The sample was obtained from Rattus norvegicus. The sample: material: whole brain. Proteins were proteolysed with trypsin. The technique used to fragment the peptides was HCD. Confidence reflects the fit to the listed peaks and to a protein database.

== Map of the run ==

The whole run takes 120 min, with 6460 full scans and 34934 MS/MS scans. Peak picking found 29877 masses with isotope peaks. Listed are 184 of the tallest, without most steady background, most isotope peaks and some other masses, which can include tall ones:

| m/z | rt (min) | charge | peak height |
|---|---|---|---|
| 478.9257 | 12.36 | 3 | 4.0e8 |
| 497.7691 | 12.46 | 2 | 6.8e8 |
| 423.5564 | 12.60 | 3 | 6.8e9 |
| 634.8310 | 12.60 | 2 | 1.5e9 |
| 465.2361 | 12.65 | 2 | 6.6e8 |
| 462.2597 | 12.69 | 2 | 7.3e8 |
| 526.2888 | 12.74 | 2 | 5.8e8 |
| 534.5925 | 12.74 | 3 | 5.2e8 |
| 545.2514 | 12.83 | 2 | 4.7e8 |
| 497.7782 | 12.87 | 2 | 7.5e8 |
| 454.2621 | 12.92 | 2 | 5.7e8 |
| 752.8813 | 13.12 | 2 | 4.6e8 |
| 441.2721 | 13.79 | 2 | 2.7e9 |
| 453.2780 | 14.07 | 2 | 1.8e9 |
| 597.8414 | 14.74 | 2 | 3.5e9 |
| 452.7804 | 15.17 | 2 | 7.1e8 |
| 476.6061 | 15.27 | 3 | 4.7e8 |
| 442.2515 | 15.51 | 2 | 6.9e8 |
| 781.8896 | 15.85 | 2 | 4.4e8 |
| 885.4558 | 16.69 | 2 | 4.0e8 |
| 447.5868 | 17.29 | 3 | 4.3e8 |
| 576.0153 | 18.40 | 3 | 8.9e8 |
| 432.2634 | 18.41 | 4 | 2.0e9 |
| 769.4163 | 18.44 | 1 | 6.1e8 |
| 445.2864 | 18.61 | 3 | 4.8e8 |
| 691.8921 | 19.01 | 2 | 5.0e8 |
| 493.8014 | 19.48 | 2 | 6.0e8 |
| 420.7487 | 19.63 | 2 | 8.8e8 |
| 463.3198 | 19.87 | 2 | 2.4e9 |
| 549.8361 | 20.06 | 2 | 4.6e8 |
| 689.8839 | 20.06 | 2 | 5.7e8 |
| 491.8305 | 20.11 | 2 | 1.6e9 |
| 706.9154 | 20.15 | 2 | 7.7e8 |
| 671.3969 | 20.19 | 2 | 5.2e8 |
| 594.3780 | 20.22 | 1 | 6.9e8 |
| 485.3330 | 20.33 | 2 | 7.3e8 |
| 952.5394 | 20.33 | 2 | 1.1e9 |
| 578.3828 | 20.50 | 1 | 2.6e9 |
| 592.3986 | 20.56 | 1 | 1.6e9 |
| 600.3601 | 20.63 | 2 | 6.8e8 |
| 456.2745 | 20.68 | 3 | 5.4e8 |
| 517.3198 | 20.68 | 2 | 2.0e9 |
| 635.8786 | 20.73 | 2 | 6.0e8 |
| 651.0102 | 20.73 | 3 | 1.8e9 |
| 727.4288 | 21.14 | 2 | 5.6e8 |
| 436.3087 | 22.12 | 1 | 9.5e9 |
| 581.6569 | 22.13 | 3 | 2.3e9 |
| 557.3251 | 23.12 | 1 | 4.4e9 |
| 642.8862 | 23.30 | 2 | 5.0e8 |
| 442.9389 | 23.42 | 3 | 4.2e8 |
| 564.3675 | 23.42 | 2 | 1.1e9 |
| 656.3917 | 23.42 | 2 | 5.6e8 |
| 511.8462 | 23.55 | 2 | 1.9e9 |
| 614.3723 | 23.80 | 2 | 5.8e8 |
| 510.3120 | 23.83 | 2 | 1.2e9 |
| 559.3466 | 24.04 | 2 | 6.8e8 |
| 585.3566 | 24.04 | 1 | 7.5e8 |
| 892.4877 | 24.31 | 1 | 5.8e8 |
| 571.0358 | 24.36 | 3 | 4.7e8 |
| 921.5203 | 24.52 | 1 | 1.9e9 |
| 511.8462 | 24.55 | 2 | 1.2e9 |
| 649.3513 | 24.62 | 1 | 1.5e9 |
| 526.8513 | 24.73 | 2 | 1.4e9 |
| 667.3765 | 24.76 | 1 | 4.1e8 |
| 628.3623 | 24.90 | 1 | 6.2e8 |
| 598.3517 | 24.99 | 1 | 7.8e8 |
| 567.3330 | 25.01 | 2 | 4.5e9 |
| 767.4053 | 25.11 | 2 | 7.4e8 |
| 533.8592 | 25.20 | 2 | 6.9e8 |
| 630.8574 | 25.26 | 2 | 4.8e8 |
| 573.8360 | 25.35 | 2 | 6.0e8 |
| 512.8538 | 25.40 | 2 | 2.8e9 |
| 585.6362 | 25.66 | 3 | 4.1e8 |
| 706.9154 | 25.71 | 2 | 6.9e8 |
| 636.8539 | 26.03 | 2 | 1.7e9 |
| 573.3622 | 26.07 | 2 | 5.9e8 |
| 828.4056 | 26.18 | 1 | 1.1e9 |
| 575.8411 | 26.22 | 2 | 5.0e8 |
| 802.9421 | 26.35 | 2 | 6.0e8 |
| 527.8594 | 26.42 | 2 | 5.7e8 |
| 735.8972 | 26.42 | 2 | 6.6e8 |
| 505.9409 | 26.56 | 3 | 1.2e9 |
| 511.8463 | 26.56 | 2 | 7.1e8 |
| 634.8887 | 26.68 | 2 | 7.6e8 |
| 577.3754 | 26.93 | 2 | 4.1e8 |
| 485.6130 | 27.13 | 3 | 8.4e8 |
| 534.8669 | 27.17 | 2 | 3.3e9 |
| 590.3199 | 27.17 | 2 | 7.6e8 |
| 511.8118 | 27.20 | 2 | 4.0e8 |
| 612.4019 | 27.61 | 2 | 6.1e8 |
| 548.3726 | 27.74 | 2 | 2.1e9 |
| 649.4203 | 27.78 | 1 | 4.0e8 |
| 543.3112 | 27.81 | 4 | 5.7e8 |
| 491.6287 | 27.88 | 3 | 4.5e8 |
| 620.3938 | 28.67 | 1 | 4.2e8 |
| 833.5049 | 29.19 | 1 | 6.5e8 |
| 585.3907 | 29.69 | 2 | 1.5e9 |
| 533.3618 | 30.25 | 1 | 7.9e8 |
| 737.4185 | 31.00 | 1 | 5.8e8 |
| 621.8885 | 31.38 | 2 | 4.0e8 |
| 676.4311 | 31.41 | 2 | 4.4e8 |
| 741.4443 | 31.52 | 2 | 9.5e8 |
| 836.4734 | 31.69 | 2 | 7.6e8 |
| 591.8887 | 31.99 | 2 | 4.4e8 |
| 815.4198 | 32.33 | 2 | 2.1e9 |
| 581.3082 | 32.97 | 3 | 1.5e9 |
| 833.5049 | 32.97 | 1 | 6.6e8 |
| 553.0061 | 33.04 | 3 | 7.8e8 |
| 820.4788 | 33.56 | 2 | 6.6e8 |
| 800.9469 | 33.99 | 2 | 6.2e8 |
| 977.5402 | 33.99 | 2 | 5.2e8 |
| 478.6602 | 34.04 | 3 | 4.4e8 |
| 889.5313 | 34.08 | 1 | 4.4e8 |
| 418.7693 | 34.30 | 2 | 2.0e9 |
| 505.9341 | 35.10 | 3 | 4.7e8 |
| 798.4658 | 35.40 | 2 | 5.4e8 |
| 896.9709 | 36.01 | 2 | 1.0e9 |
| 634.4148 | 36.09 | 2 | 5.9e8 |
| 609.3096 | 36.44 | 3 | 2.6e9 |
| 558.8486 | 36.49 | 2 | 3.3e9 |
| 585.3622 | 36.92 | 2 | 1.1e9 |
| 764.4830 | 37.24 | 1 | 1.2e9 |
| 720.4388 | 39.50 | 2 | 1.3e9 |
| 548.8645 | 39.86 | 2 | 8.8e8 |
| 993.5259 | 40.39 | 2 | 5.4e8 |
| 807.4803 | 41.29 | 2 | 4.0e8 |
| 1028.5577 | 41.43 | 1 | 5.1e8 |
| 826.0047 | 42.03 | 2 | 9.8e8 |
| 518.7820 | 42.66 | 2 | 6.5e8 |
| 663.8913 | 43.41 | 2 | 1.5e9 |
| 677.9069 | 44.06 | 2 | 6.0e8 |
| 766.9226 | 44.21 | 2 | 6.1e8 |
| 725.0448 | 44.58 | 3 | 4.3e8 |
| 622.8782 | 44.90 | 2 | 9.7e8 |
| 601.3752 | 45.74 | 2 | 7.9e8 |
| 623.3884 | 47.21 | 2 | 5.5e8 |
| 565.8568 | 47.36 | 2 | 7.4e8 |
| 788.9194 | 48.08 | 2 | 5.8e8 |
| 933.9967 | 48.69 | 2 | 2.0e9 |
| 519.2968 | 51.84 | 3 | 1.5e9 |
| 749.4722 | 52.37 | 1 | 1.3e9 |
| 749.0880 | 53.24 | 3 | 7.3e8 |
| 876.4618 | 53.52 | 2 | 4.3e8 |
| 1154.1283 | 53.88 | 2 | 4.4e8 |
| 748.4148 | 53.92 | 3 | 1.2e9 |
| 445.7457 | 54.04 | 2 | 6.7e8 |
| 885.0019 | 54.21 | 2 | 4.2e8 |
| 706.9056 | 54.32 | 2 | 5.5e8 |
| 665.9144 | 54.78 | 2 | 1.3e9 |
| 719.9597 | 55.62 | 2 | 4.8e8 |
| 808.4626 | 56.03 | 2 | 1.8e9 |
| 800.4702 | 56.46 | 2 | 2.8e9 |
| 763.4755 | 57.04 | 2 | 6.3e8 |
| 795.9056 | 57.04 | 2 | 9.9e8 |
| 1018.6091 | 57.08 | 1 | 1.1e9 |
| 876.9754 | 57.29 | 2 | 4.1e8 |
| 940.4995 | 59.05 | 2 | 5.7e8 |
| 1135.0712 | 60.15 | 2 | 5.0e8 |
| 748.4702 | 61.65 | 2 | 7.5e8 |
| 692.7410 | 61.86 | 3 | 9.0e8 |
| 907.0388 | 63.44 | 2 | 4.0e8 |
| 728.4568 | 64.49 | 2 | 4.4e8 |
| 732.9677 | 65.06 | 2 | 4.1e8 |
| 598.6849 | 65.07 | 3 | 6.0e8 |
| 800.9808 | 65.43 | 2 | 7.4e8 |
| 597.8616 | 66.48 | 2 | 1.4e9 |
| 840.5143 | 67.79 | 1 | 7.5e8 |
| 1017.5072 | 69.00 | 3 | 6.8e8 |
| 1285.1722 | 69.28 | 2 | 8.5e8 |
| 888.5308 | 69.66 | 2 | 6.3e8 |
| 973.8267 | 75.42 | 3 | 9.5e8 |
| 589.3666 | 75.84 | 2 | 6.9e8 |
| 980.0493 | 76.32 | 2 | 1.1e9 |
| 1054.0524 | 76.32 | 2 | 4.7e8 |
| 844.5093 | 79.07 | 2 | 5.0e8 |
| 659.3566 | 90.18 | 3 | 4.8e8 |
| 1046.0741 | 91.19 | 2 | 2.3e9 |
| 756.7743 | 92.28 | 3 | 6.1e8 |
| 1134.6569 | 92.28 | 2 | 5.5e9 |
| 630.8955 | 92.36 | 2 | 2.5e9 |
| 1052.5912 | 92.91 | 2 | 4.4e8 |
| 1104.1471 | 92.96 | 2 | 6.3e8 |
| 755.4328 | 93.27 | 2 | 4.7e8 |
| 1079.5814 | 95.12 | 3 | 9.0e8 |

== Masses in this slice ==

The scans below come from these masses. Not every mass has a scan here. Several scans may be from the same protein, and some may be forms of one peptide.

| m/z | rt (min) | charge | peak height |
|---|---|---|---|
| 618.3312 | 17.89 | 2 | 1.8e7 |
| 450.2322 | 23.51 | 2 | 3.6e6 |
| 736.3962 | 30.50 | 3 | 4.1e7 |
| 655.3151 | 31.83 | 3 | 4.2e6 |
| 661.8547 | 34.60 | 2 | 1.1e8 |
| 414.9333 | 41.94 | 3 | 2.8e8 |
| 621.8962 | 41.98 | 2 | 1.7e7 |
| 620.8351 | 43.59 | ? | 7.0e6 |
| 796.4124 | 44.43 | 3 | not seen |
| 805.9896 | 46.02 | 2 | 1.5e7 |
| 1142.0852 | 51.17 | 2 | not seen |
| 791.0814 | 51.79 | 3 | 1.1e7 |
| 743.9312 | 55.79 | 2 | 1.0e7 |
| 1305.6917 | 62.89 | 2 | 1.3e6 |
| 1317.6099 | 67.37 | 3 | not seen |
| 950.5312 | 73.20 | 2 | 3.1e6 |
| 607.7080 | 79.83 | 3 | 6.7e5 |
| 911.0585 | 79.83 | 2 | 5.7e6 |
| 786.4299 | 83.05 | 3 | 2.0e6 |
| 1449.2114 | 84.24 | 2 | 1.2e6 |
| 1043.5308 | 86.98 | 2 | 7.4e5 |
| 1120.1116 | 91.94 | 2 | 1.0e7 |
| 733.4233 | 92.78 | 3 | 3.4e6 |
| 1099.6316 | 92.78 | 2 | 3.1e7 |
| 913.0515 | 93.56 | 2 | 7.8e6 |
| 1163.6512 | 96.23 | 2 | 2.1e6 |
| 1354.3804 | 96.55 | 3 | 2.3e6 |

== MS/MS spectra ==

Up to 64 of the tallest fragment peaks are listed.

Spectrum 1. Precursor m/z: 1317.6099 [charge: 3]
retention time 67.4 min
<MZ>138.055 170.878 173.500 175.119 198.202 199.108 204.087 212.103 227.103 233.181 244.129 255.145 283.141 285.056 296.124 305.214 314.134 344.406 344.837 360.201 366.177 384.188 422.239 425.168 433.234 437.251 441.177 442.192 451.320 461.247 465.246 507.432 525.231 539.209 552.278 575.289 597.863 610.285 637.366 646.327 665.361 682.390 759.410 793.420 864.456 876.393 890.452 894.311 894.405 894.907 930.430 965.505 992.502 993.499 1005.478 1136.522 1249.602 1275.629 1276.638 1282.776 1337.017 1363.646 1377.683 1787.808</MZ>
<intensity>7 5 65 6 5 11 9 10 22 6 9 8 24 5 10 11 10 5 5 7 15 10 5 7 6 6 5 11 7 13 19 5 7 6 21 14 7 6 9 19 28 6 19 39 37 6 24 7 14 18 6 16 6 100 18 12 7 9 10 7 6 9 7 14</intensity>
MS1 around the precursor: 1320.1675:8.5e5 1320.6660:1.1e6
Sequence: [TMTpro]-C[Carbamidomethyl]SLQAEPGQTPESQGGPAPEM[Oxidation]DNLMDMLANTQGR
P(correct): 90%
Next best: -
From: Purkinje cell protein 2 (Pcp2, A0A8I5ZW35)
Peak annotations: 175.119 -> y1 | 360.201 -> y3 | 461.247 -> y4 | 575.289 -> y5 | 646.327 -> y6 | 759.410 -> y7 | 890.452 -> y8 | 1005.478 -> y9 | 1136.522 -> y10 | 1249.602 -> y11 | 1363.646 -> y12 | 465.246 -> b1 | 552.278 -> b2 | 665.361 -> b3 | 793.420 -> b4 | 864.456 -> b5 | 993.499 -> b6 | 1275.629 -> b9 | 1787.808 -> y16-64 | 437.251 -> a1 | 637.366 -> a3 | 965.505 -> a6 | 199.108 -> TP internal | 212.103 -> GGP internal | 227.103 -> EP internal | 283.141 -> PGQ internal | 296.124 -> PES-18 internal | 314.134 -> PES internal | 384.188 -> PGQT internal | 442.192 -> PESQ internal | 610.285 -> PGQTPE internal | 305.214 -> tag ion | 1276.638 -> b9 isotope

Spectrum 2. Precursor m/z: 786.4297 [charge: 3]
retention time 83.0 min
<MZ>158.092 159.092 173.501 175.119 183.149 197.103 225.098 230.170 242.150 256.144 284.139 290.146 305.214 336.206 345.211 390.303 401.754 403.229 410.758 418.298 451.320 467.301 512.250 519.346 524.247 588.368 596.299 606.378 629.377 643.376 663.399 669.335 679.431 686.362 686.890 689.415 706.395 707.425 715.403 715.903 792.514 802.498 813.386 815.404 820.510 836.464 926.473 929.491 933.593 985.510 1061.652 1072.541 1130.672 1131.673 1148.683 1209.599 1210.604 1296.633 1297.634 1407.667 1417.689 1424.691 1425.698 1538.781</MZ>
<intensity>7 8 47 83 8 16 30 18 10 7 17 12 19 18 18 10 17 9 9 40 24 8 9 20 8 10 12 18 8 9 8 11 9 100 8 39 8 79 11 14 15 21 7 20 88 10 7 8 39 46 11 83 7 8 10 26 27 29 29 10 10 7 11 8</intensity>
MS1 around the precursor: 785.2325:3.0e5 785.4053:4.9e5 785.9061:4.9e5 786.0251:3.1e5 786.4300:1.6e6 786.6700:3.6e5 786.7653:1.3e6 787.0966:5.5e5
Sequence: [TMTpro]-LTSTLLQSHSGIEPWLDR
P(correct): 99%
Next best: -
From: Disco-interacting protein 2 homolog A (Dip2a, F1LZ43)
Peak annotations: 175.119 -> y1 | 290.146 -> y2 | 403.229 -> y3 | 686.362 -> y5 | 815.404 -> y6 | 985.510 -> y8 | 1072.541 -> y9 | 1209.599 -> y10 | 1296.633 -> y11 | 1424.691 -> y12 | 418.298 -> b1 | 519.346 -> b2 | 606.378 -> b3 | 707.425 -> b4 | 820.510 -> b5 | 933.593 -> b6 | 1061.652 -> b7 | 1148.683 -> b8 | 643.376 -> b9^2+ | 686.890 -> b10^2+ | 715.403 -> b11^2+ | 836.464 -> b13^2+ | 158.092 -> y1-17 | 669.335 -> y5-17 | 596.299 -> y10-18^2+ | 1407.667 -> y12-17 | 588.368 -> b3-18 | 689.415 -> b4-18 | 802.498 -> b5-18 | 1130.672 -> b8-18 | 706.395 -> b11-18^2+ | 390.303 -> a1 | 679.431 -> a4 | 792.514 -> a5 | 197.103 -> SH-28 internal | 225.098 -> SH internal | 242.150 -> LQ internal | 256.144 -> PW-28 internal | 284.139 -> PW internal | 512.250 -> PWLD internal | 159.092 -> W immonium | 305.214 -> tag ion | 715.903 -> b11^2+ isotope | 1131.673 -> b8-18 isotope | 1210.604 -> y10 isotope | 1297.634 -> y11 isotope | 1425.698 -> y12 isotope

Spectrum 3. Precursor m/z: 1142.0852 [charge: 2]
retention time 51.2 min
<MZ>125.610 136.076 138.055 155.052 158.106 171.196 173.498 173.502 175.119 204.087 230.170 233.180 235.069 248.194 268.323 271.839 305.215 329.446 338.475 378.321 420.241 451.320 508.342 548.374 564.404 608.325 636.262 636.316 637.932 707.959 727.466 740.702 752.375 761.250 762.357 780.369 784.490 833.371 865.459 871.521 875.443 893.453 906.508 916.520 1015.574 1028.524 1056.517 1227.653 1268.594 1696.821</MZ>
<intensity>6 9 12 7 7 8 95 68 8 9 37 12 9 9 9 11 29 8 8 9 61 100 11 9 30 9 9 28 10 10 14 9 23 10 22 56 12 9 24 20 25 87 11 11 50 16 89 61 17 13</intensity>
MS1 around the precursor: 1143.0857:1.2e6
Sequence: [TMTpro]-DSEGSLYPDGSSGYLK[TMTpro]
P(correct): 99%
Next best: -
From: Hephaestin (Heph, Q920H8)
Peak annotations: 451.320 -> y1 | 564.404 -> y2 | 727.466 -> y3 | 784.490 -> y4 | 871.521 -> y5 | 1015.574 -> y7 | 1227.653 -> y9 | 420.241 -> b1 | 636.316 -> b3 | 780.369 -> b5 | 893.453 -> b6 | 1056.517 -> b7 | 1268.594 -> b9 | 762.357 -> b5-18 | 875.443 -> b6-18 | 608.325 -> a3 | 752.375 -> a5 | 865.459 -> a6 | 1028.524 -> a7 | 136.076 -> Y immonium | 305.215 -> tag ion

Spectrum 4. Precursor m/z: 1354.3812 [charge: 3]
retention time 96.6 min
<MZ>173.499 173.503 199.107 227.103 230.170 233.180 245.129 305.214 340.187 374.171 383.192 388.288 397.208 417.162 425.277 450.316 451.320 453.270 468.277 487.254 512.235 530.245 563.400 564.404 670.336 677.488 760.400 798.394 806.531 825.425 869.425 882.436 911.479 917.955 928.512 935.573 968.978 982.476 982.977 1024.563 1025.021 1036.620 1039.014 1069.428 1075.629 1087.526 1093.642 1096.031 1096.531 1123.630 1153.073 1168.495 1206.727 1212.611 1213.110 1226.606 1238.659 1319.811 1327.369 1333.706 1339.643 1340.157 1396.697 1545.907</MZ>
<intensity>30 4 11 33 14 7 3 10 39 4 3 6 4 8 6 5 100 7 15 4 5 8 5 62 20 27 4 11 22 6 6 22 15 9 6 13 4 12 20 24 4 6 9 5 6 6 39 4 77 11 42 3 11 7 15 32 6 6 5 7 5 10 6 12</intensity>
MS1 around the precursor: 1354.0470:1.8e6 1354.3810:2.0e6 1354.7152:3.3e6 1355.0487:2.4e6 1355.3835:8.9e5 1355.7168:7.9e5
Sequence: [TMTpro]-YSDQLIVDM[Oxidation]PTEDAELDLFPELIGTEEIIK[TMTpro]
P(correct): 90%
Next best: -
From: Receptor-type tyrosine-protein phosphatase zeta (Ptprz1, Q62656)
Peak annotations: 451.320 -> y1 | 564.404 -> y2 | 677.488 -> y3 | 806.531 -> y4 | 935.573 -> y5 | 1036.620 -> y6 | 1093.642 -> y7 | 1206.727 -> y8 | 1319.811 -> y9 | 1545.907 -> y11 | 468.277 -> b1 | 670.336 -> b3 | 798.394 -> b4 | 911.479 -> b5 | 1024.563 -> b6 | 1123.630 -> b7 | 1238.659 -> b8 | 1075.629 -> y7-18 | 199.107 -> PT internal | 227.103 -> PE internal | 245.129 -> FP internal | 340.187 -> PEL internal | 374.171 -> FPE internal | 417.162 -> TEDA internal | 453.270 -> PELI internal | 487.254 -> LFPE internal | 305.214 -> tag ion

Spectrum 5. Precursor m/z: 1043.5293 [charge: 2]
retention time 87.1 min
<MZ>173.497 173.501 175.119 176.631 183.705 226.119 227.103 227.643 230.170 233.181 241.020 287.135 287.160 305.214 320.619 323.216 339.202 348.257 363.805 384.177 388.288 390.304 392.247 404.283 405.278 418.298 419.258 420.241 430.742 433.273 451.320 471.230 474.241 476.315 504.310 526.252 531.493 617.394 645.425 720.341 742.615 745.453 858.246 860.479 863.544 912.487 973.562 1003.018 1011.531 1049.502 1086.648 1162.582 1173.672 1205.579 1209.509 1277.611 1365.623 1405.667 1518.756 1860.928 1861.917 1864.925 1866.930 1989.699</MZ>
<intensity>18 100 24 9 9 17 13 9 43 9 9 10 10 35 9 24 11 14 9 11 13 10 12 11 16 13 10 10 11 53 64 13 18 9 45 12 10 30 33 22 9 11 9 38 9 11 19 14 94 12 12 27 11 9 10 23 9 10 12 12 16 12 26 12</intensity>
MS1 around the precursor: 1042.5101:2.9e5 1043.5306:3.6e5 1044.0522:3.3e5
Sequence: [TMTpro]-QALQDLLSEYM[Oxidation]GNAGR
P(correct): 99%
Next best: -
From: Catenin alpha-1 (Ctnna1, Q5U302)
Peak annotations: 175.119 -> y1 | 474.241 -> y5 | 433.273 -> b1 | 504.310 -> b2 | 617.394 -> b3 | 745.453 -> b4 | 860.479 -> b5 | 973.562 -> b6 | 1086.648 -> b7 | 1173.672 -> b8 | 720.341 -> y7-64 | 1049.502 -> y10-64 | 1162.582 -> y11-64 | 1277.611 -> y12-64 | 1405.667 -> y13-64 | 1518.756 -> y14-64 | 405.278 -> a1 | 476.315 -> a2 | 1011.531 -> precursor-64^2+ | 305.214 -> tag ion

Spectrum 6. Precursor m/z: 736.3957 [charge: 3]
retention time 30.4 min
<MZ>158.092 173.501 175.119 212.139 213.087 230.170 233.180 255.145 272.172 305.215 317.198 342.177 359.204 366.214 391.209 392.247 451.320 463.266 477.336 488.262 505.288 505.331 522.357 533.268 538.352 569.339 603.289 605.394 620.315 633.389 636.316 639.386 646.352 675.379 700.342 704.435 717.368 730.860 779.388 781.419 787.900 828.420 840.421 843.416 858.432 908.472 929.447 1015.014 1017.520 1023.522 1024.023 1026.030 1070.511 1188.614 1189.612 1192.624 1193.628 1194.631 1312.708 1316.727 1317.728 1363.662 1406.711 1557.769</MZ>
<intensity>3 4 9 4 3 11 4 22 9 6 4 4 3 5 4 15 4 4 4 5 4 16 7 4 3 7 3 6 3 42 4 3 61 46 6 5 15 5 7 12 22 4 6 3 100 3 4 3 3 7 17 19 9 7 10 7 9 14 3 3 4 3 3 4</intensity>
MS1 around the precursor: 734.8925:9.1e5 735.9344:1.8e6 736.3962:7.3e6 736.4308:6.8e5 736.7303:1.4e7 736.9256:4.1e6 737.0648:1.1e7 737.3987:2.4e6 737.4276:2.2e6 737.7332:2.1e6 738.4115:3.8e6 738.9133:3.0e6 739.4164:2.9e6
Sequence: [TMTpro]-SLQPPPGRPDPDLSSSPR
P(correct): 99%
Next best: -
From: Serine/threonine-protein kinase BRSK1 (Brsk1, B2DD29)
Peak annotations: 175.119 -> y1 | 272.172 -> y2 | 359.204 -> y3 | 533.268 -> y5 | 646.352 -> y6 | 858.432 -> y8 | 1070.511 -> y10 | 787.900 -> y15^2+ | 908.472 -> y17^2+ | 392.247 -> b1 | 505.331 -> b2 | 633.389 -> b3 | 569.339 -> b8^2+ | 675.379 -> b10^2+ | 781.419 -> b12^2+ | 158.092 -> y1-17 | 255.145 -> y2-17 | 342.177 -> y3-17 | 840.421 -> y8-18 | 1363.662 -> y13-17 | 730.860 -> y14-17^2+ | 1557.769 -> y15-17 | 779.388 -> y15-17^2+ | 843.416 -> y16-17^2+ | 477.336 -> a2 | 605.394 -> a3 | 213.087 -> PD internal | 505.288 -> PPPGR internal | 620.315 -> PPGRPD internal | 305.215 -> tag ion

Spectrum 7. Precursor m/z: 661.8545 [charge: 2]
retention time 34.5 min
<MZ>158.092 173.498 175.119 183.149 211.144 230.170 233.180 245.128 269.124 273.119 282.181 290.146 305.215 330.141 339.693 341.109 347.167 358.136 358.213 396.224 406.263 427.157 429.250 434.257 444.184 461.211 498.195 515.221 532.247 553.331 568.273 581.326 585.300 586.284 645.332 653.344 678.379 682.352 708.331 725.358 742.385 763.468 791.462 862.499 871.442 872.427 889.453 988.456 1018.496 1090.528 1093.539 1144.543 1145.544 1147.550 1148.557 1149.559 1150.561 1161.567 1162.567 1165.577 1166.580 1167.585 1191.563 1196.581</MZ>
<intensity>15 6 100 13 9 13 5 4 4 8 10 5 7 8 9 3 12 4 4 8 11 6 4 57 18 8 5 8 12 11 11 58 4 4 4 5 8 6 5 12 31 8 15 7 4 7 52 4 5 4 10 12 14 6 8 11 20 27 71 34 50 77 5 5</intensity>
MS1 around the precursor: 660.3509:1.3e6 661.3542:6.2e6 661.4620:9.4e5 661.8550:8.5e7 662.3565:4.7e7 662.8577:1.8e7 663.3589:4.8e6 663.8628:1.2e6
Sequence: [TMTpro]-EFPIANGDR
P(correct): 99%
Next best: -
From: Carbonic anhydrase 2 (Ca2, P27139)
Peak annotations: 175.119 -> y1 | 290.146 -> y2 | 347.167 -> y3 | 461.211 -> y4 | 532.247 -> y5 | 645.332 -> y6 | 742.385 -> y7 | 889.453 -> y8 | 434.257 -> b1 | 581.326 -> b2 | 678.379 -> b3 | 791.462 -> b4 | 862.499 -> b5 | 158.092 -> y1-17 | 273.119 -> y2-17 | 330.141 -> y3-17 | 444.184 -> y4-17 | 515.221 -> y5-17 | 725.358 -> y7-17 | 871.442 -> y8-18 | 872.427 -> y8-17 | 406.263 -> a1 | 553.331 -> a2 | 763.468 -> a4 | 653.344 -> precursor-17^2+ | 183.149 -> PI-28 internal | 211.144 -> PI internal | 245.128 -> FP internal | 282.181 -> PIA internal | 358.136 -> ANGD internal | 358.213 -> FPI internal | 396.224 -> PIAN internal | 429.250 -> FPIA internal | 568.273 -> PIANGD internal | 305.215 -> tag ion

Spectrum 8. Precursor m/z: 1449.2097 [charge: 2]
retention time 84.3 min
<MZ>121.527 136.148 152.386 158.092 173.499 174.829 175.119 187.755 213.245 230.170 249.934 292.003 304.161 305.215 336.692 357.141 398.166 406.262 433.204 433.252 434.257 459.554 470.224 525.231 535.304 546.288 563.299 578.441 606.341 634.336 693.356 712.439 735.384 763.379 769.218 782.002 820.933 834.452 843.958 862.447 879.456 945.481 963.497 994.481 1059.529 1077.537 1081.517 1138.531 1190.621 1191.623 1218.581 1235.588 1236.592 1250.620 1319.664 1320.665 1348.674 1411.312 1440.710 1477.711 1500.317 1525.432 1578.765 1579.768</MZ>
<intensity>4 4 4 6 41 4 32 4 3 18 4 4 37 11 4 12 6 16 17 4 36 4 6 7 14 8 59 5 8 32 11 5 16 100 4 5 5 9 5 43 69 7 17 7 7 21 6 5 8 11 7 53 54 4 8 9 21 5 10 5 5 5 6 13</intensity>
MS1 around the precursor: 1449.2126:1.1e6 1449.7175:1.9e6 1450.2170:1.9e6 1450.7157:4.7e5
Sequence: [TMTpro]-EEAEVTNLETELPGSDSVFIEER
P(correct): 99%
Next best: -
From: Zinc finger protein 638 (Zfp638, A0ABK0LYF2)
Peak annotations: 175.119 -> y1 | 304.161 -> y2 | 433.204 -> y3 | 546.288 -> y4 | 693.356 -> y5 | 879.456 -> y7 | 994.481 -> y8 | 1081.517 -> y9 | 1138.531 -> y10 | 1235.588 -> y11 | 1348.674 -> y12 | 1477.711 -> y13 | 1578.765 -> y14 | 434.257 -> b1 | 563.299 -> b2 | 634.336 -> b3 | 763.379 -> b4 | 862.447 -> b5 | 963.497 -> b6 | 1077.537 -> b7 | 1190.621 -> b8 | 1319.664 -> b9 | 158.092 -> y1-17 | 945.481 -> b6-18 | 1059.529 -> b7-18 | 406.262 -> a1 | 535.304 -> a2 | 606.341 -> a3 | 735.384 -> a4 | 834.452 -> a5 | 1440.710 -> precursor-17^2+ | 357.141 -> PGSD internal | 305.215 -> tag ion | 1191.623 -> b8 isotope | 1236.592 -> y11 isotope | 1320.665 -> b9 isotope

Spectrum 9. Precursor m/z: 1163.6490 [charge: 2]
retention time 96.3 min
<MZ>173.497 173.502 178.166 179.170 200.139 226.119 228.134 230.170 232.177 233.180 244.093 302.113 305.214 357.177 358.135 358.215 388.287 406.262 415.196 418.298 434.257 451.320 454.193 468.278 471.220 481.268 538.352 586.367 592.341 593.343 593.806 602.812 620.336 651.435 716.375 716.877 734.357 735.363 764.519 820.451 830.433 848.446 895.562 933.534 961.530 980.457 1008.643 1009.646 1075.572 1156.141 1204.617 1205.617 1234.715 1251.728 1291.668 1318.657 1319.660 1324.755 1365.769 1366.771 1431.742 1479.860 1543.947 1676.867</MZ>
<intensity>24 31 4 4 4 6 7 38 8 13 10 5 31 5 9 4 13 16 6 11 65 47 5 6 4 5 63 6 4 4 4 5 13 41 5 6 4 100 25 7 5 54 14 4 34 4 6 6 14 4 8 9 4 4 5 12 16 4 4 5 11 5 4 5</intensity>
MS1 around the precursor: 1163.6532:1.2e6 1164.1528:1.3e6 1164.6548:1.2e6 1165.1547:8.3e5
Sequence: [TMTpro]-EWDLLNENIMLLSK[TMTpro]
P(correct): 99%
Next best: -
From: 26S proteasome non-ATPase regulatory subunit 12 (Psmd12, Q5XIC6)
Peak annotations: 451.320 -> y1 | 538.352 -> y2 | 651.435 -> y3 | 764.519 -> y4 | 895.562 -> y5 | 1008.643 -> y6 | 1251.728 -> y8 | 1365.769 -> y9 | 434.257 -> b1 | 620.336 -> b2 | 735.363 -> b3 | 848.446 -> b4 | 961.530 -> b5 | 1075.572 -> b6 | 1204.617 -> b7 | 1318.657 -> b8 | 1431.742 -> b9 | 830.433 -> b4-18 | 406.262 -> a1 | 592.341 -> a2 | 820.451 -> a4 | 933.534 -> a5 | 200.139 -> LN-28 internal | 228.134 -> LN internal | 244.093 -> NE internal | 302.113 -> WD internal | 357.177 -> LNE internal | 358.135 -> NEN internal | 358.215 -> IML internal | 415.196 -> WDL internal | 471.220 -> LNEN internal | 305.214 -> tag ion | 1009.646 -> y6 isotope | 1205.617 -> b7 isotope | 1319.660 -> b8 isotope | 1366.771 -> y9 isotope

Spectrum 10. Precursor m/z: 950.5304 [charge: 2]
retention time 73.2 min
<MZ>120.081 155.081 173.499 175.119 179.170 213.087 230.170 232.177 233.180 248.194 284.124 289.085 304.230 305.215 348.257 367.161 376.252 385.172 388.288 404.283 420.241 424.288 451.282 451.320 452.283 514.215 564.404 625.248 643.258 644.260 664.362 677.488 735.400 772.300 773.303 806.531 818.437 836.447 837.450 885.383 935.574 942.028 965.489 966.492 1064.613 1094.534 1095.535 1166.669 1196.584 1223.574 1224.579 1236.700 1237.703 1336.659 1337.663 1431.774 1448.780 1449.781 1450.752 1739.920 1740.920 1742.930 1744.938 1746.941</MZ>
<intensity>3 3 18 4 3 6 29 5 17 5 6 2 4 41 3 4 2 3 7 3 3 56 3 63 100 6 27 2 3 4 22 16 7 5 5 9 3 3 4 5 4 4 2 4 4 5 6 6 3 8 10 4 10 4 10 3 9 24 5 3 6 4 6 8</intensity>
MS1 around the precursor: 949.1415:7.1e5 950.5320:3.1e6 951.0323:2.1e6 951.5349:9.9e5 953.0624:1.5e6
Sequence: [TMTpro]-FPDATEEELLK[TMTpro]
P(correct): 99%
Next best: -
From: IQ motif containing GTPase activating protein 2 (Iqgap2, A0A8I6AM38)
Peak annotations: 451.320 -> y1 | 564.404 -> y2 | 677.488 -> y3 | 806.531 -> y4 | 935.574 -> y5 | 1064.613 -> y6 | 1236.700 -> y8 | 1448.780 -> y10 | 452.283 -> b1 | 664.362 -> b3 | 735.400 -> b4 | 836.447 -> b5 | 965.489 -> b6 | 1094.534 -> b7 | 1223.574 -> b8 | 1336.659 -> b9 | 818.437 -> b5-18 | 424.288 -> a1 | 213.087 -> PD internal | 284.124 -> PDA internal | 385.172 -> PDAT internal | 514.215 -> PDATE internal | 643.258 -> PDATEE internal | 120.081 -> F immonium | 305.215 -> tag ion | 1224.579 -> b8 isotope

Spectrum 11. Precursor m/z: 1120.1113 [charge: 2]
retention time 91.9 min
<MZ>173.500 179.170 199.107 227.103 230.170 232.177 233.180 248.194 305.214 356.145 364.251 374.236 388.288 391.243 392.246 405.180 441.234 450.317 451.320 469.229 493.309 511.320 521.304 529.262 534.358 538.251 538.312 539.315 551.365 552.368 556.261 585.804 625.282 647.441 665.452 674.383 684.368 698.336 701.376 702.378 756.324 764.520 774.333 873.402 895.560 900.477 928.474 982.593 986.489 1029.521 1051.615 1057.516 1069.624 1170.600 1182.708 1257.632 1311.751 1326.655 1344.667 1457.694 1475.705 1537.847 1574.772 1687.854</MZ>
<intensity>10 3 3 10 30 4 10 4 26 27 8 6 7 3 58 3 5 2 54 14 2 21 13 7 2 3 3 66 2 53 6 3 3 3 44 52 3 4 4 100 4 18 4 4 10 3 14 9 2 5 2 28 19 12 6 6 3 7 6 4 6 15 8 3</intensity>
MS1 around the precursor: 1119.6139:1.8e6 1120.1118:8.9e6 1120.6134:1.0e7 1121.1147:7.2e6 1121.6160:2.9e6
Sequence: [TMTpro]-SFYPEEISSMVLTK[TMTpro]
P(correct): 99%
Next best: -
From: Heat shock 70 kDa protein 1B (Hspa1b, P0DMW1)
Peak annotations: 451.320 -> y1 | 552.368 -> y2 | 665.452 -> y3 | 764.520 -> y4 | 895.560 -> y5 | 982.593 -> y6 | 1069.624 -> y7 | 1182.708 -> y8 | 1311.751 -> y9 | 1537.847 -> y11 | 392.246 -> b1 | 539.315 -> b2 | 702.378 -> b3 | 928.474 -> b5 | 1057.516 -> b6 | 1170.600 -> b7 | 1257.632 -> b8 | 1344.667 -> b9 | 1475.705 -> b10 | 1574.772 -> b11 | 1687.854 -> b12 | 534.358 -> y2-18 | 647.441 -> y3-18 | 1051.615 -> y7-18 | 521.304 -> b2-18 | 684.368 -> b3-18 | 1326.655 -> b9-18 | 1457.694 -> b10-18 | 364.251 -> a1 | 511.320 -> a2 | 674.383 -> a3 | 900.477 -> a5 | 1029.521 -> a6 | 199.107 -> PE-28 internal | 227.103 -> PE internal | 356.145 -> PEE internal | 405.180 -> SSMV internal | 469.229 -> PEEI internal | 556.261 -> PEEIS internal | 305.214 -> tag ion

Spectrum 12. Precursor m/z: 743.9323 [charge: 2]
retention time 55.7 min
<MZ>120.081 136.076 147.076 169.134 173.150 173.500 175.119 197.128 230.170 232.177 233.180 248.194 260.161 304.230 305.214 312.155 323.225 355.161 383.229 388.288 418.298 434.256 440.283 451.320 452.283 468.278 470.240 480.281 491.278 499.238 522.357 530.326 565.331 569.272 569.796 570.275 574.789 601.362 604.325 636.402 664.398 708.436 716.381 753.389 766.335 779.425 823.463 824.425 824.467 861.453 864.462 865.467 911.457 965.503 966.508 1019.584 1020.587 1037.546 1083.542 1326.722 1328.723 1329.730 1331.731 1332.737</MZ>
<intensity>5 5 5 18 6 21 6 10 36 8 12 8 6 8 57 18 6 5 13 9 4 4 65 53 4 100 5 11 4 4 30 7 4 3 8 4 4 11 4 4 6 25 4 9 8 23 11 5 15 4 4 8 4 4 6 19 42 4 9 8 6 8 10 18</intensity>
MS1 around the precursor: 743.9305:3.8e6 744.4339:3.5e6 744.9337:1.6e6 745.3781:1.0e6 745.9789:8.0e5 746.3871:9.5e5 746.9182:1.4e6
Sequence: [TMTpro]-YPVDWAK[TMTpro]
P(correct): 99%
Next best: -
From: Zinc finger C2HC domain-containing protein 1A (Zc2hc1a, A0A8I6AU51)
Peak annotations: 451.320 -> y1 | 522.357 -> y2 | 708.436 -> y3 | 823.463 -> y4 | 1019.584 -> y6 | 468.278 -> b1 | 565.331 -> b2 | 664.398 -> b3 | 779.425 -> b4 | 965.503 -> b5 | 440.283 -> a1 | 636.402 -> a3 | 169.134 -> PV-28 internal | 197.128 -> PV internal | 312.155 -> PVD internal | 569.272 -> PVDWA internal | 136.076 -> Y immonium | 305.214 -> tag ion

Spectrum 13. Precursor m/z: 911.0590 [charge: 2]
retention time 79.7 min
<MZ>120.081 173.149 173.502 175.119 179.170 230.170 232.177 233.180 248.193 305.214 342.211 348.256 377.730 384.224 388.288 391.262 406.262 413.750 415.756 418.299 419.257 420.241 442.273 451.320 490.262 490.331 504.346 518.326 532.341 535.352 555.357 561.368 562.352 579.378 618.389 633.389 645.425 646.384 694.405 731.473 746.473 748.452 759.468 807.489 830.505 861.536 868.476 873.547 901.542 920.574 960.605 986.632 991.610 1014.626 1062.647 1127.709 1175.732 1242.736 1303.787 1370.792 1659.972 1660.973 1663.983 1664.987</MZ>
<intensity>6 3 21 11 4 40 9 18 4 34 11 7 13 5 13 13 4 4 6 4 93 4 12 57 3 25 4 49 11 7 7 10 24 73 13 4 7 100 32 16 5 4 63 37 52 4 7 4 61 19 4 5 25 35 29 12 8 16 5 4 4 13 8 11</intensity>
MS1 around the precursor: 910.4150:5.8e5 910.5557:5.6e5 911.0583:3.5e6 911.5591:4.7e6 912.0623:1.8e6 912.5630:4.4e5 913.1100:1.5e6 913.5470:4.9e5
Sequence: [TMTpro]-NVQIAAILDQK[TMTpro]
P(correct): 99%
Next best: -
From: RUN and FYVE domain containing 2 (Rufy2, A0A0G2K4D6)
Peak annotations: 451.320 -> y1 | 579.378 -> y2 | 694.405 -> y3 | 807.489 -> y4 | 920.574 -> y5 | 991.610 -> y6 | 1062.647 -> y7 | 1175.732 -> y8 | 1303.787 -> y9 | 419.257 -> b1 | 518.326 -> b2 | 646.384 -> b3 | 759.468 -> b4 | 830.505 -> b5 | 901.542 -> b6 | 1014.626 -> b7 | 1127.709 -> b8 | 1242.736 -> b9 | 1370.792 -> b10 | 561.368 -> y2-18 | 562.352 -> y2-17 | 391.262 -> a1 | 490.331 -> a2 | 618.389 -> a3 | 731.473 -> a4 | 873.547 -> a6 | 986.632 -> a7 | 384.224 -> QIAA internal | 305.214 -> tag ion

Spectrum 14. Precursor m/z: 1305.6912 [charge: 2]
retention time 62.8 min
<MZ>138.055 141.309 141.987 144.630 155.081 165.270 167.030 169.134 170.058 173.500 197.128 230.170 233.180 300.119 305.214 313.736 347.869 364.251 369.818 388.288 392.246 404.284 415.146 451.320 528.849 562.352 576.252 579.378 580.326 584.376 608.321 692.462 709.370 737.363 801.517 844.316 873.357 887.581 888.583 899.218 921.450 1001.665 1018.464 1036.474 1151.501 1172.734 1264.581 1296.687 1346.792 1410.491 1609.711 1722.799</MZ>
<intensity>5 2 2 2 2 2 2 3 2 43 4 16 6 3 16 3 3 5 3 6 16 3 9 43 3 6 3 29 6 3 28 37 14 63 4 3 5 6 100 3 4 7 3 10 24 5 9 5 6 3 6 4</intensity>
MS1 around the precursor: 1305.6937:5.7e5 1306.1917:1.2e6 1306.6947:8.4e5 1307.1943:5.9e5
Sequence: [TMTpro]-SSEEPSDDISSGNIPVLQK[TMTpro]
P(correct): 99%
Next best: -
From: E3 ubiquitin-protein ligase MIB1 (Mib1, D3ZUV2)
Peak annotations: 451.320 -> y1 | 579.378 -> y2 | 692.462 -> y3 | 888.583 -> y5 | 1001.665 -> y6 | 1172.734 -> y8 | 1346.792 -> y10 | 392.246 -> b1 | 608.321 -> b3 | 737.363 -> b4 | 921.450 -> b6 | 1036.474 -> b7 | 1151.501 -> b8 | 1264.581 -> b9 | 1609.711 -> b13 | 1722.799 -> b14 | 562.352 -> y2-17 | 1018.464 -> b7-18 | 364.251 -> a1 | 580.326 -> a3 | 709.370 -> a4 | 1296.687 -> precursor-18^2+ | 169.134 -> PV-28 internal | 197.128 -> PV internal | 300.119 -> PSD internal | 415.146 -> PSDD internal | 305.214 -> tag ion

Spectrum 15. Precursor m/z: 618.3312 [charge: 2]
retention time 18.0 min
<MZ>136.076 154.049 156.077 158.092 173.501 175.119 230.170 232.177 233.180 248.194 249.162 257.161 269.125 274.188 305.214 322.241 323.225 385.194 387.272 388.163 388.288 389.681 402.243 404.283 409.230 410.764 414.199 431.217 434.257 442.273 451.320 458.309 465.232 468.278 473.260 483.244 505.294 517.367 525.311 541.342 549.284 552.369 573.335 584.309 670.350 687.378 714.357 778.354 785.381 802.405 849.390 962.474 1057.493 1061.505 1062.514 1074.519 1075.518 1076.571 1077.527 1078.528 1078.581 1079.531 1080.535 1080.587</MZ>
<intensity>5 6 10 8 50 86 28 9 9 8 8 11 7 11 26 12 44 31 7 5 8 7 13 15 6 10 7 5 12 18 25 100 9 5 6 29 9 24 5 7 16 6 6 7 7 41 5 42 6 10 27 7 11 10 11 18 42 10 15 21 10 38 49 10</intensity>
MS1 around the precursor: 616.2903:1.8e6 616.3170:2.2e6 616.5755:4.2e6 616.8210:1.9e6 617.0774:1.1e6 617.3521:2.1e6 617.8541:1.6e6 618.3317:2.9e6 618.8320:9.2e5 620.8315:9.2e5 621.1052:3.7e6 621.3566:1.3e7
Sequence: [TMTpro]-EDNDALVR
P(correct): 99%
Next best: -
From: Mast/stem cell growth factor receptor (Kit, Q63116)
Peak annotations: 175.119 -> y1 | 274.188 -> y2 | 387.272 -> y3 | 458.309 -> y4 | 573.335 -> y5 | 687.378 -> y6 | 802.405 -> y7 | 434.257 -> b1 | 549.284 -> b2 | 778.354 -> b4 | 849.390 -> b5 | 962.474 -> b6 | 158.092 -> y1-17 | 257.161 -> y2-17 | 670.350 -> y6-17 | 785.381 -> y7-17 | 414.199 -> NDAL internal | 305.214 -> tag ion

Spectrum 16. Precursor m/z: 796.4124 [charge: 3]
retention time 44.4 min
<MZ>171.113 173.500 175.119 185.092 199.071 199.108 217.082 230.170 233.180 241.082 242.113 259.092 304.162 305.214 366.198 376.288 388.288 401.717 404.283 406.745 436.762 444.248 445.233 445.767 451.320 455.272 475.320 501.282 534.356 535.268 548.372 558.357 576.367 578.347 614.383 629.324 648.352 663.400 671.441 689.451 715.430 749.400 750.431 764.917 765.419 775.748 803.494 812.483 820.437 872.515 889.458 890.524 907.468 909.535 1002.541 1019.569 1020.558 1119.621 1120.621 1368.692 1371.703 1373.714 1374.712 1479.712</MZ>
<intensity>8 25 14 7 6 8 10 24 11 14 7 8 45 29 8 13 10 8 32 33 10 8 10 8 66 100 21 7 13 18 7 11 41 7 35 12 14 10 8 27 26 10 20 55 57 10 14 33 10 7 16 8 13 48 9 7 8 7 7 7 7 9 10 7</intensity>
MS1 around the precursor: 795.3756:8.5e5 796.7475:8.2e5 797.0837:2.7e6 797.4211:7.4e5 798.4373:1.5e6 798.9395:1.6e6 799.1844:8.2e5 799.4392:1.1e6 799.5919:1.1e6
Sequence: [TMTpro]-DDITASLVTTDHSEM[Oxidation]K[TMTpro]
P(correct): 90%
Next best: -
From: Tyrosine-protein phosphatase non-receptor type 23 (Ptpn23, O88902)
Peak annotations: 451.320 -> y1 | 535.268 -> b2 | 648.352 -> b3 | 749.400 -> b4 | 820.437 -> b5 | 907.468 -> b6 | 1020.558 -> b7 | 1119.621 -> b8 | 534.356 -> y2-64 | 663.400 -> y3-64 | 750.431 -> y4-64 | 889.458 -> b6-18 | 1002.541 -> b7-18 | 305.214 -> tag ion | 1120.621 -> b8 isotope

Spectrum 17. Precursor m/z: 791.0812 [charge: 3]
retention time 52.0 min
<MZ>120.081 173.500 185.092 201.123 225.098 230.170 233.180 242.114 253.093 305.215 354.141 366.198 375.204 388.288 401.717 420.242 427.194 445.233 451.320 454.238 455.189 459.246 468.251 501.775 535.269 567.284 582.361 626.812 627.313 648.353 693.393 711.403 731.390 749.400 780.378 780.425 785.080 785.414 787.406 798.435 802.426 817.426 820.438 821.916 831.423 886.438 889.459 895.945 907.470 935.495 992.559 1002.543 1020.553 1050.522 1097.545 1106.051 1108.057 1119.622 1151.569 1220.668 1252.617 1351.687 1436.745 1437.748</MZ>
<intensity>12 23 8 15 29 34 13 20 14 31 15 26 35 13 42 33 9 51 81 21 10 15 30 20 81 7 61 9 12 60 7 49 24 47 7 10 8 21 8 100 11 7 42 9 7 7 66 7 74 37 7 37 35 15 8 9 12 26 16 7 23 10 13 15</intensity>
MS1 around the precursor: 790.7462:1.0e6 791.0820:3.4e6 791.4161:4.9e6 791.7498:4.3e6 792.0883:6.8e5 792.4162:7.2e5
Against scan 16, the neutral mass is about 15.99 Da lighter. Recurring here: scan 16's b2, b3, b4, b5, b6, b7, b8 and y1.
Sequence: [TMTpro]-DDITASLVTTDHSEMK[TMTpro]
P(correct): 99%
Next best: -
From: Tyrosine-protein phosphatase non-receptor type 23 (Ptpn23, O88902)
Peak annotations: 451.320 -> y1 | 582.361 -> y2 | 711.403 -> y3 | 798.435 -> y4 | 935.495 -> y5 | 468.251 -> y5^2+ | 1050.522 -> y6 | 1151.569 -> y7 | 1252.617 -> y8 | 626.812 -> y8^2+ | 1351.687 -> y9 | 420.242 -> b1 | 535.269 -> b2 | 648.353 -> b3 | 749.400 -> b4 | 820.438 -> b5 | 907.470 -> b6 | 1020.553 -> b7 | 1119.622 -> b8 | 1220.668 -> b9 | 1436.745 -> b11 | 787.406 -> b12^2+ | 693.393 -> y3-18 | 780.425 -> y4-18 | 459.246 -> y5-18^2+ | 567.284 -> y7-18^2+ | 731.390 -> b4-18 | 802.426 -> b5-18 | 889.459 -> b6-18 | 1002.543 -> b7-18 | 821.916 -> b13-18^2+ | 886.438 -> b14-18^2+ | 992.559 -> a7 | 785.080 -> precursor-18^3+ | 785.414 -> precursor-17^3+ | 201.123 -> SL internal | 225.098 -> HS internal | 253.093 -> DH internal | 354.141 -> TDH internal | 455.189 -> TTDH internal | 305.215 -> tag ion | 627.313 -> y8^2+ isotope | 1437.748 -> b11 isotope

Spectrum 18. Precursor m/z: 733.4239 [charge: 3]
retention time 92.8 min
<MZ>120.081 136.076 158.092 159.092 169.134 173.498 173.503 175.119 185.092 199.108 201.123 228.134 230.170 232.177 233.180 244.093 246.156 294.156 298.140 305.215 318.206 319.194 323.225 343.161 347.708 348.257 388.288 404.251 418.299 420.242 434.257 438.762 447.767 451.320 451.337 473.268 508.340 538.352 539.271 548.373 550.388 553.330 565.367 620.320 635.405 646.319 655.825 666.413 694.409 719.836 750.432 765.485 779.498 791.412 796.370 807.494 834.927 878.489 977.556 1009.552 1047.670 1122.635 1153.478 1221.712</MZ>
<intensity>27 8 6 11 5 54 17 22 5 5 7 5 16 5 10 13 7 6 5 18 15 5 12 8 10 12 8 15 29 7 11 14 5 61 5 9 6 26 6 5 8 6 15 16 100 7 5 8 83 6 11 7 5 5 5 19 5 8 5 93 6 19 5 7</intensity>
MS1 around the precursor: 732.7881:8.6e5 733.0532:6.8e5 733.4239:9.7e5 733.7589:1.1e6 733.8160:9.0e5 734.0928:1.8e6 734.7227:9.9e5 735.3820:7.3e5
Sequence: [TMTpro]-LFEISDIVVQDPSK[TMTpro]
P(correct): 99%
Next best: -
From: Phenylalanine--tRNA ligase beta subunit (Farsb, Q68FT7)
Peak annotations: 451.320 -> y1 | 538.352 -> y2 | 635.405 -> y3 | 318.206 -> y3^2+ | 750.432 -> y4 | 878.489 -> y5 | 977.556 -> y6 | 418.299 -> b1 | 565.367 -> b2 | 694.409 -> b3 | 807.494 -> b4 | 1009.552 -> b6 | 1122.635 -> b7 | 1221.712 -> b8 | 666.413 -> a3 | 779.498 -> a4 | 185.092 -> PS internal | 201.123 -> IS internal | 228.134 -> VQ internal | 244.093 -> QD internal | 343.161 -> VQD internal | 120.081 -> F immonium | 305.215 -> tag ion

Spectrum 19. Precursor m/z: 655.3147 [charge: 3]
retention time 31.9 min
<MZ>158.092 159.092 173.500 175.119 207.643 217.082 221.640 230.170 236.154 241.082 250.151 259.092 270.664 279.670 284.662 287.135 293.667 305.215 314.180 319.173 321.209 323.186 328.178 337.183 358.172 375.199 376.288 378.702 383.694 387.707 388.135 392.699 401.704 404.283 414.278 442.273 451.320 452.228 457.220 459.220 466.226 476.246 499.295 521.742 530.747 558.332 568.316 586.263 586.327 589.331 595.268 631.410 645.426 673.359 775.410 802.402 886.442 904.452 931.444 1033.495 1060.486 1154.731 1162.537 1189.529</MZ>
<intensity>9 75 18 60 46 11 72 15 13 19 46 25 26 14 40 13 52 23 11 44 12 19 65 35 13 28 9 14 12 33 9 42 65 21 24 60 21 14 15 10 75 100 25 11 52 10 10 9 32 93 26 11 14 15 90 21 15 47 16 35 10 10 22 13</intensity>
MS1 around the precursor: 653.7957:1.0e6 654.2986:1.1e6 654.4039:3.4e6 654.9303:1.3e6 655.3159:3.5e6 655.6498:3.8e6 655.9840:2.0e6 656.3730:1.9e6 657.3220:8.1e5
Sequence: [TMTpro]-HGSSEEEEWLTAER
P(correct): 99%
Next best: -
From: ubiquitinyl hydrolase 1 (Usp9x, A0A1B0GWR2)
Peak annotations: 175.119 -> y1 | 375.199 -> y3 | 476.246 -> y4 | 589.331 -> y5 | 775.410 -> y6 | 904.452 -> y7 | 1033.495 -> y8 | 1162.537 -> y9 | 442.273 -> b1 | 221.640 -> b1^2+ | 499.295 -> b2 | 250.151 -> b2^2+ | 586.327 -> b3 | 293.667 -> b3^2+ | 673.359 -> b4 | 337.183 -> b4^2+ | 802.402 -> b5 | 401.704 -> b5^2+ | 931.444 -> b6 | 466.226 -> b6^2+ | 1060.486 -> b7 | 530.747 -> b7^2+ | 1189.529 -> b8 | 595.268 -> b8^2+ | 158.092 -> y1-17 | 287.135 -> y2-17 | 358.172 -> y3-17 | 459.220 -> y4-17 | 886.442 -> y7-18 | 568.316 -> b3-18 | 284.662 -> b3-18^2+ | 328.178 -> b4-18^2+ | 392.699 -> b5-18^2+ | 457.220 -> b6-18^2+ | 521.742 -> b7-18^2+ | 586.263 -> b8-18^2+ | 414.278 -> a1 | 558.332 -> a3 | 217.082 -> SE internal | 241.082 -> EE-18 internal | 259.092 -> EE internal | 388.135 -> EEE internal | 159.092 -> W immonium | 305.215 -> tag ion

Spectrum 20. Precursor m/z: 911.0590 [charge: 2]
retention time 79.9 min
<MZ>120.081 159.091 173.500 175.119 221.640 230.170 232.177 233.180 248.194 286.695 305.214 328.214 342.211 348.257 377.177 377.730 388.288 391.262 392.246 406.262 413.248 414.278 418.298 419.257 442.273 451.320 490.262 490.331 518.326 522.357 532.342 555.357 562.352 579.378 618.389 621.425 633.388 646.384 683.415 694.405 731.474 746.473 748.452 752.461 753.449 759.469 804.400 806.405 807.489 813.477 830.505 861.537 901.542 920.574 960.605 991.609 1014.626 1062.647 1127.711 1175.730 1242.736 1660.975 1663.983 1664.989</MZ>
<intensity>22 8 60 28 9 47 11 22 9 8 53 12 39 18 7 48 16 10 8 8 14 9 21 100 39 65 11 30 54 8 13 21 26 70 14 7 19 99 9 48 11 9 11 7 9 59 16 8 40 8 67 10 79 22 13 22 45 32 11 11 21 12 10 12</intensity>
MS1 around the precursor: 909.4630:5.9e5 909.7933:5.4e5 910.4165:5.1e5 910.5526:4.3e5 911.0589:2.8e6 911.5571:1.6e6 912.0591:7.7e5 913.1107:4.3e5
Same precursor as scan 13 and at about the same time. The peaks in common include that scan's y1, y2, y3, y4, y5, y6, y7 and y8.
Sequence: [TMTpro]-NVQIAAILDQK[TMTpro]
P(correct): 99%
Next best: -
From: RUN and FYVE domain containing 2 (Rufy2, A0A0G2K4D6)
Peak annotations: 451.320 -> y1 | 579.378 -> y2 | 694.405 -> y3 | 807.489 -> y4 | 920.574 -> y5 | 991.609 -> y6 | 1062.647 -> y7 | 1175.730 -> y8 | 419.257 -> b1 | 518.326 -> b2 | 646.384 -> b3 | 759.469 -> b4 | 830.505 -> b5 | 901.542 -> b6 | 1014.626 -> b7 | 1127.711 -> b8 | 1242.736 -> b9 | 562.352 -> y2-17 | 813.477 -> b5-17 | 391.262 -> a1 | 490.331 -> a2 | 618.389 -> a3 | 731.474 -> a4 | 305.214 -> tag ion

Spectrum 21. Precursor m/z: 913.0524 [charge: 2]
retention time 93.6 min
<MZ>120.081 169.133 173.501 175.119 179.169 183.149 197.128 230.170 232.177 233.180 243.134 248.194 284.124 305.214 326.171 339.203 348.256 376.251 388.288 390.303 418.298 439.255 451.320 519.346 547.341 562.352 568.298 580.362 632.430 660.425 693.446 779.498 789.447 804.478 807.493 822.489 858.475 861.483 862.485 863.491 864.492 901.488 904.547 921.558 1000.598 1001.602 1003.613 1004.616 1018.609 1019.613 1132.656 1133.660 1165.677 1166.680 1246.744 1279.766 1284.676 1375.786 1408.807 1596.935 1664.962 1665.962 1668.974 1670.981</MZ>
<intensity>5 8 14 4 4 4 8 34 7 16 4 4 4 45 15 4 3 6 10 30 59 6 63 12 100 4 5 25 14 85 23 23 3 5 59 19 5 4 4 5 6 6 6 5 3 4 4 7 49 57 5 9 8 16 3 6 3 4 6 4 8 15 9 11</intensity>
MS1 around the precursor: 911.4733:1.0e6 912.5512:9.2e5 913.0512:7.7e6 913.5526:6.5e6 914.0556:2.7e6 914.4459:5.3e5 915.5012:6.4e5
Sequence: [TMTpro]-LELFPVELEK[TMTpro]
P(correct): 99%
Next best: -
From: Neurabin-1 (Ppp1r9a, O35867) (or a close relative)
Peak annotations: 451.320 -> y1 | 580.362 -> y2 | 693.446 -> y3 | 822.489 -> y4 | 921.558 -> y5 | 1018.609 -> y6 | 1165.677 -> y7 | 418.298 -> b1 | 547.341 -> b2 | 660.425 -> b3 | 807.493 -> b4 | 904.547 -> b5 | 1003.613 -> b6 | 1132.656 -> b7 | 562.352 -> y2-18 | 804.478 -> y4-18 | 1000.598 -> y6-18 | 390.303 -> a1 | 519.346 -> a2 | 632.430 -> a3 | 779.498 -> a4 | 169.133 -> PV-28 internal | 197.128 -> PV internal | 243.134 -> EL internal | 326.171 -> PVE internal | 439.255 -> PVEL internal | 568.298 -> PVELE internal | 120.081 -> F immonium | 305.214 -> tag ion | 1019.613 -> y6 isotope

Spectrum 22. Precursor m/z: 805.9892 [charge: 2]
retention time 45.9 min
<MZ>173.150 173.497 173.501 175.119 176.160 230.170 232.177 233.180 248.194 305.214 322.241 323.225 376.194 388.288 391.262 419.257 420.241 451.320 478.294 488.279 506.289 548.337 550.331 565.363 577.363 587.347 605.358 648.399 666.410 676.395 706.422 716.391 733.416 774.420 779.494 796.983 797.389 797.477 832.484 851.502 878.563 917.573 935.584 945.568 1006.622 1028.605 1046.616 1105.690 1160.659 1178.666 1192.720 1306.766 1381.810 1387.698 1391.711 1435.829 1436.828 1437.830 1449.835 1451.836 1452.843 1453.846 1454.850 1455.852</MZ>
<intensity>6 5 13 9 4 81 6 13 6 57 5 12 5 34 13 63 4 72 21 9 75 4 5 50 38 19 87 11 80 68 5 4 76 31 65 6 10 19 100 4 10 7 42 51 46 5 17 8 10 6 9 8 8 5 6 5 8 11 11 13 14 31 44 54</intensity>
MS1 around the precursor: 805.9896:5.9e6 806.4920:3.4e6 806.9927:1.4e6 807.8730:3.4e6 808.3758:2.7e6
Sequence: [TMTpro]-NSVAGVLTNK[TMTpro]
P(correct): 99%
Next best: -
From: Zinc finger C2HC domain-containing protein 1A (Zc2hc1a, A0A8I6AU51)
Peak annotations: 451.320 -> y1 | 565.363 -> y2 | 666.410 -> y3 | 779.494 -> y4 | 878.563 -> y5 | 935.584 -> y6 | 1006.622 -> y7 | 1105.690 -> y8 | 1192.720 -> y9 | 419.257 -> b1 | 506.289 -> b2 | 605.358 -> b3 | 676.395 -> b4 | 733.416 -> b5 | 832.484 -> b6 | 945.568 -> b7 | 1046.616 -> b8 | 1160.659 -> b9 | 548.337 -> y2-17 | 648.399 -> y3-18 | 917.573 -> y6-18 | 488.279 -> b2-18 | 587.347 -> b3-18 | 716.391 -> b5-17 | 1028.605 -> b8-18 | 391.262 -> a1 | 478.294 -> a2 | 577.363 -> a3 | 796.983 -> precursor-18^2+ | 797.477 -> precursor-17^2+ | 305.214 -> tag ion

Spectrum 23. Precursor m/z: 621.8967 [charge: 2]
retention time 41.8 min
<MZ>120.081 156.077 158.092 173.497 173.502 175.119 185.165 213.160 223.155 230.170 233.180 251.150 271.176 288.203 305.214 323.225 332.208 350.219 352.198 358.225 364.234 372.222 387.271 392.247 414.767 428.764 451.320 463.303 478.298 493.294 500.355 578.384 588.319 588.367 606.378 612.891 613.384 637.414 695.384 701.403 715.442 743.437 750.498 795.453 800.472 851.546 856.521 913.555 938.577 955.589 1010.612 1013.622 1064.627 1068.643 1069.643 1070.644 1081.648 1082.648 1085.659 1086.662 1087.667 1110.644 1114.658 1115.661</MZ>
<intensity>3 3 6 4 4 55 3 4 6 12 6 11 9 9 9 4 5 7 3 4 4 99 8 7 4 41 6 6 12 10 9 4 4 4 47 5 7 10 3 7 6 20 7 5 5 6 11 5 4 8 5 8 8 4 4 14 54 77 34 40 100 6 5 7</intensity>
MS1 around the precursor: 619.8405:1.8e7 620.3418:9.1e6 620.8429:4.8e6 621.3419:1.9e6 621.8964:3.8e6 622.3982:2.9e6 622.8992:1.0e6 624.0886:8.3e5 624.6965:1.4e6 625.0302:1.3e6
Sequence: [TMTpro]-STLHLVLR
P(correct): 99%
Next best: -
From: Ubiquitin-ribosomal protein eL40 fusion protein (Uba52, P62986) (or a close relative)
Peak annotations: 175.119 -> y1 | 288.203 -> y2 | 387.271 -> y3 | 500.355 -> y4 | 637.414 -> y5 | 750.498 -> y6 | 851.546 -> y7 | 392.247 -> b1 | 493.294 -> b2 | 606.378 -> b3 | 743.437 -> b4 | 372.222 -> b4^2+ | 856.521 -> b5 | 428.764 -> b5^2+ | 955.589 -> b6 | 478.298 -> b6^2+ | 158.092 -> y1-17 | 271.176 -> y2-17 | 588.367 -> b3-18 | 578.384 -> a3 | 715.442 -> a4 | 612.891 -> precursor-18^2+ | 613.384 -> precursor-17^2+ | 185.165 -> LV-28 internal | 213.160 -> LV internal | 223.155 -> LH-28 internal | 251.150 -> LH internal | 350.219 -> HLV internal | 352.198 -> TLH internal | 364.234 -> LHL internal | 463.303 -> LHLV internal | 305.214 -> tag ion

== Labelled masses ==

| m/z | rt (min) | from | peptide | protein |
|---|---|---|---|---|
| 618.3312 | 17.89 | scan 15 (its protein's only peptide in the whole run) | [TMTpro]-EDNDALVR | Kit (rests on one peptide) |
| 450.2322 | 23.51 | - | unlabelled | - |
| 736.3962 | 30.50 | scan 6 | [TMTpro]-SLQPPPGRPDPDLSSSPR | Brsk1 |
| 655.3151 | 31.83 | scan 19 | [TMTpro]-HGSSEEEEWLTAER | Usp9x |
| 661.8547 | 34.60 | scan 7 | [TMTpro]-EFPIANGDR | Ca2 |
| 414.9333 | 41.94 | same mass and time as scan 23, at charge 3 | [TMTpro]-STLHLVLR | Uba52 (or a close relative) |
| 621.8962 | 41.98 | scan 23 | [TMTpro]-STLHLVLR | Uba52 (or a close relative) |
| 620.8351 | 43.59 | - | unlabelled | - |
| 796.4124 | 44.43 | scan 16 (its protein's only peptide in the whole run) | [TMTpro]-DDITASLVTTDHSEM[Oxidation]K[TMTpro] | Ptpn23 (rests on one peptide) |
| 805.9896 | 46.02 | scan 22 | [TMTpro]-NSVAGVLTNK[TMTpro] | Zc2hc1a |
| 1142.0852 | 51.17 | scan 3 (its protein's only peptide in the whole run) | [TMTpro]-DSEGSLYPDGSSGYLK[TMTpro] | Heph (rests on one peptide) |
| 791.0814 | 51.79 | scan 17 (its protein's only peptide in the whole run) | [TMTpro]-DDITASLVTTDHSEMK[TMTpro] | Ptpn23 (rests on one peptide) |
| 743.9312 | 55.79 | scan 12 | [TMTpro]-YPVDWAK[TMTpro] | Zc2hc1a |
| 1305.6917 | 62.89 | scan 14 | [TMTpro]-SSEEPSDDISSGNIPVLQK[TMTpro] | Mib1 |
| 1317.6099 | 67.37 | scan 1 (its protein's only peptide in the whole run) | [TMTpro]-C[Carbamidomethyl]SLQAEPGQTPESQGGPAPEM[Oxidation]DNLMDMLANTQGR | Pcp2 (rests on one peptide) |
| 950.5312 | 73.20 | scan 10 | [TMTpro]-FPDATEEELLK[TMTpro] | Iqgap2 |
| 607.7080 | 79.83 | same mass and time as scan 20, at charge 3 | [TMTpro]-NVQIAAILDQK[TMTpro] | Rufy2 |
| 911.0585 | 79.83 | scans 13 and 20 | [TMTpro]-NVQIAAILDQK[TMTpro] | Rufy2 |
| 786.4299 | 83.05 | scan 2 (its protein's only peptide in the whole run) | [TMTpro]-LTSTLLQSHSGIEPWLDR | Dip2a (rests on one peptide) |
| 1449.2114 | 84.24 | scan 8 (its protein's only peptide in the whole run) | [TMTpro]-EEAEVTNLETELPGSDSVFIEER | Zfp638 (rests on one peptide) |
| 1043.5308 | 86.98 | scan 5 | [TMTpro]-QALQDLLSEYM[Oxidation]GNAGR | Ctnna1 |
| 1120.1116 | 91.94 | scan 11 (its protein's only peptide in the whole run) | [TMTpro]-SFYPEEISSMVLTK[TMTpro] | Hspa1b (rests on one peptide) |
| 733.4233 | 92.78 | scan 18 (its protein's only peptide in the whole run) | [TMTpro]-LFEISDIVVQDPSK[TMTpro] | Farsb (rests on one peptide) |
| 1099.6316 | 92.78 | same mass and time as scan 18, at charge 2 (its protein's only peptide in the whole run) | [TMTpro]-LFEISDIVVQDPSK[TMTpro] | Farsb (rests on one peptide) |
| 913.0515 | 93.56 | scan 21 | [TMTpro]-LELFPVELEK[TMTpro] | Ppp1r9a (or a close relative) |
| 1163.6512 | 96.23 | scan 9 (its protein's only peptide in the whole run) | [TMTpro]-EWDLLNENIMLLSK[TMTpro] | Psmd12 (rests on one peptide) |
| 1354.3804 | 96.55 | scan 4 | [TMTpro]-YSDQLIVDM[Oxidation]PTEDAELDLFPELIGTEEIIK[TMTpro] | Ptprz1 |

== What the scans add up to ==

- Scans 12 and 22: 2 peptides of Zinc finger C2HC domain-containing protein 1A (Zc2hc1a, A0A8I6AU51). These scans cover residues 312-321 and 368-374 of its 386 residues.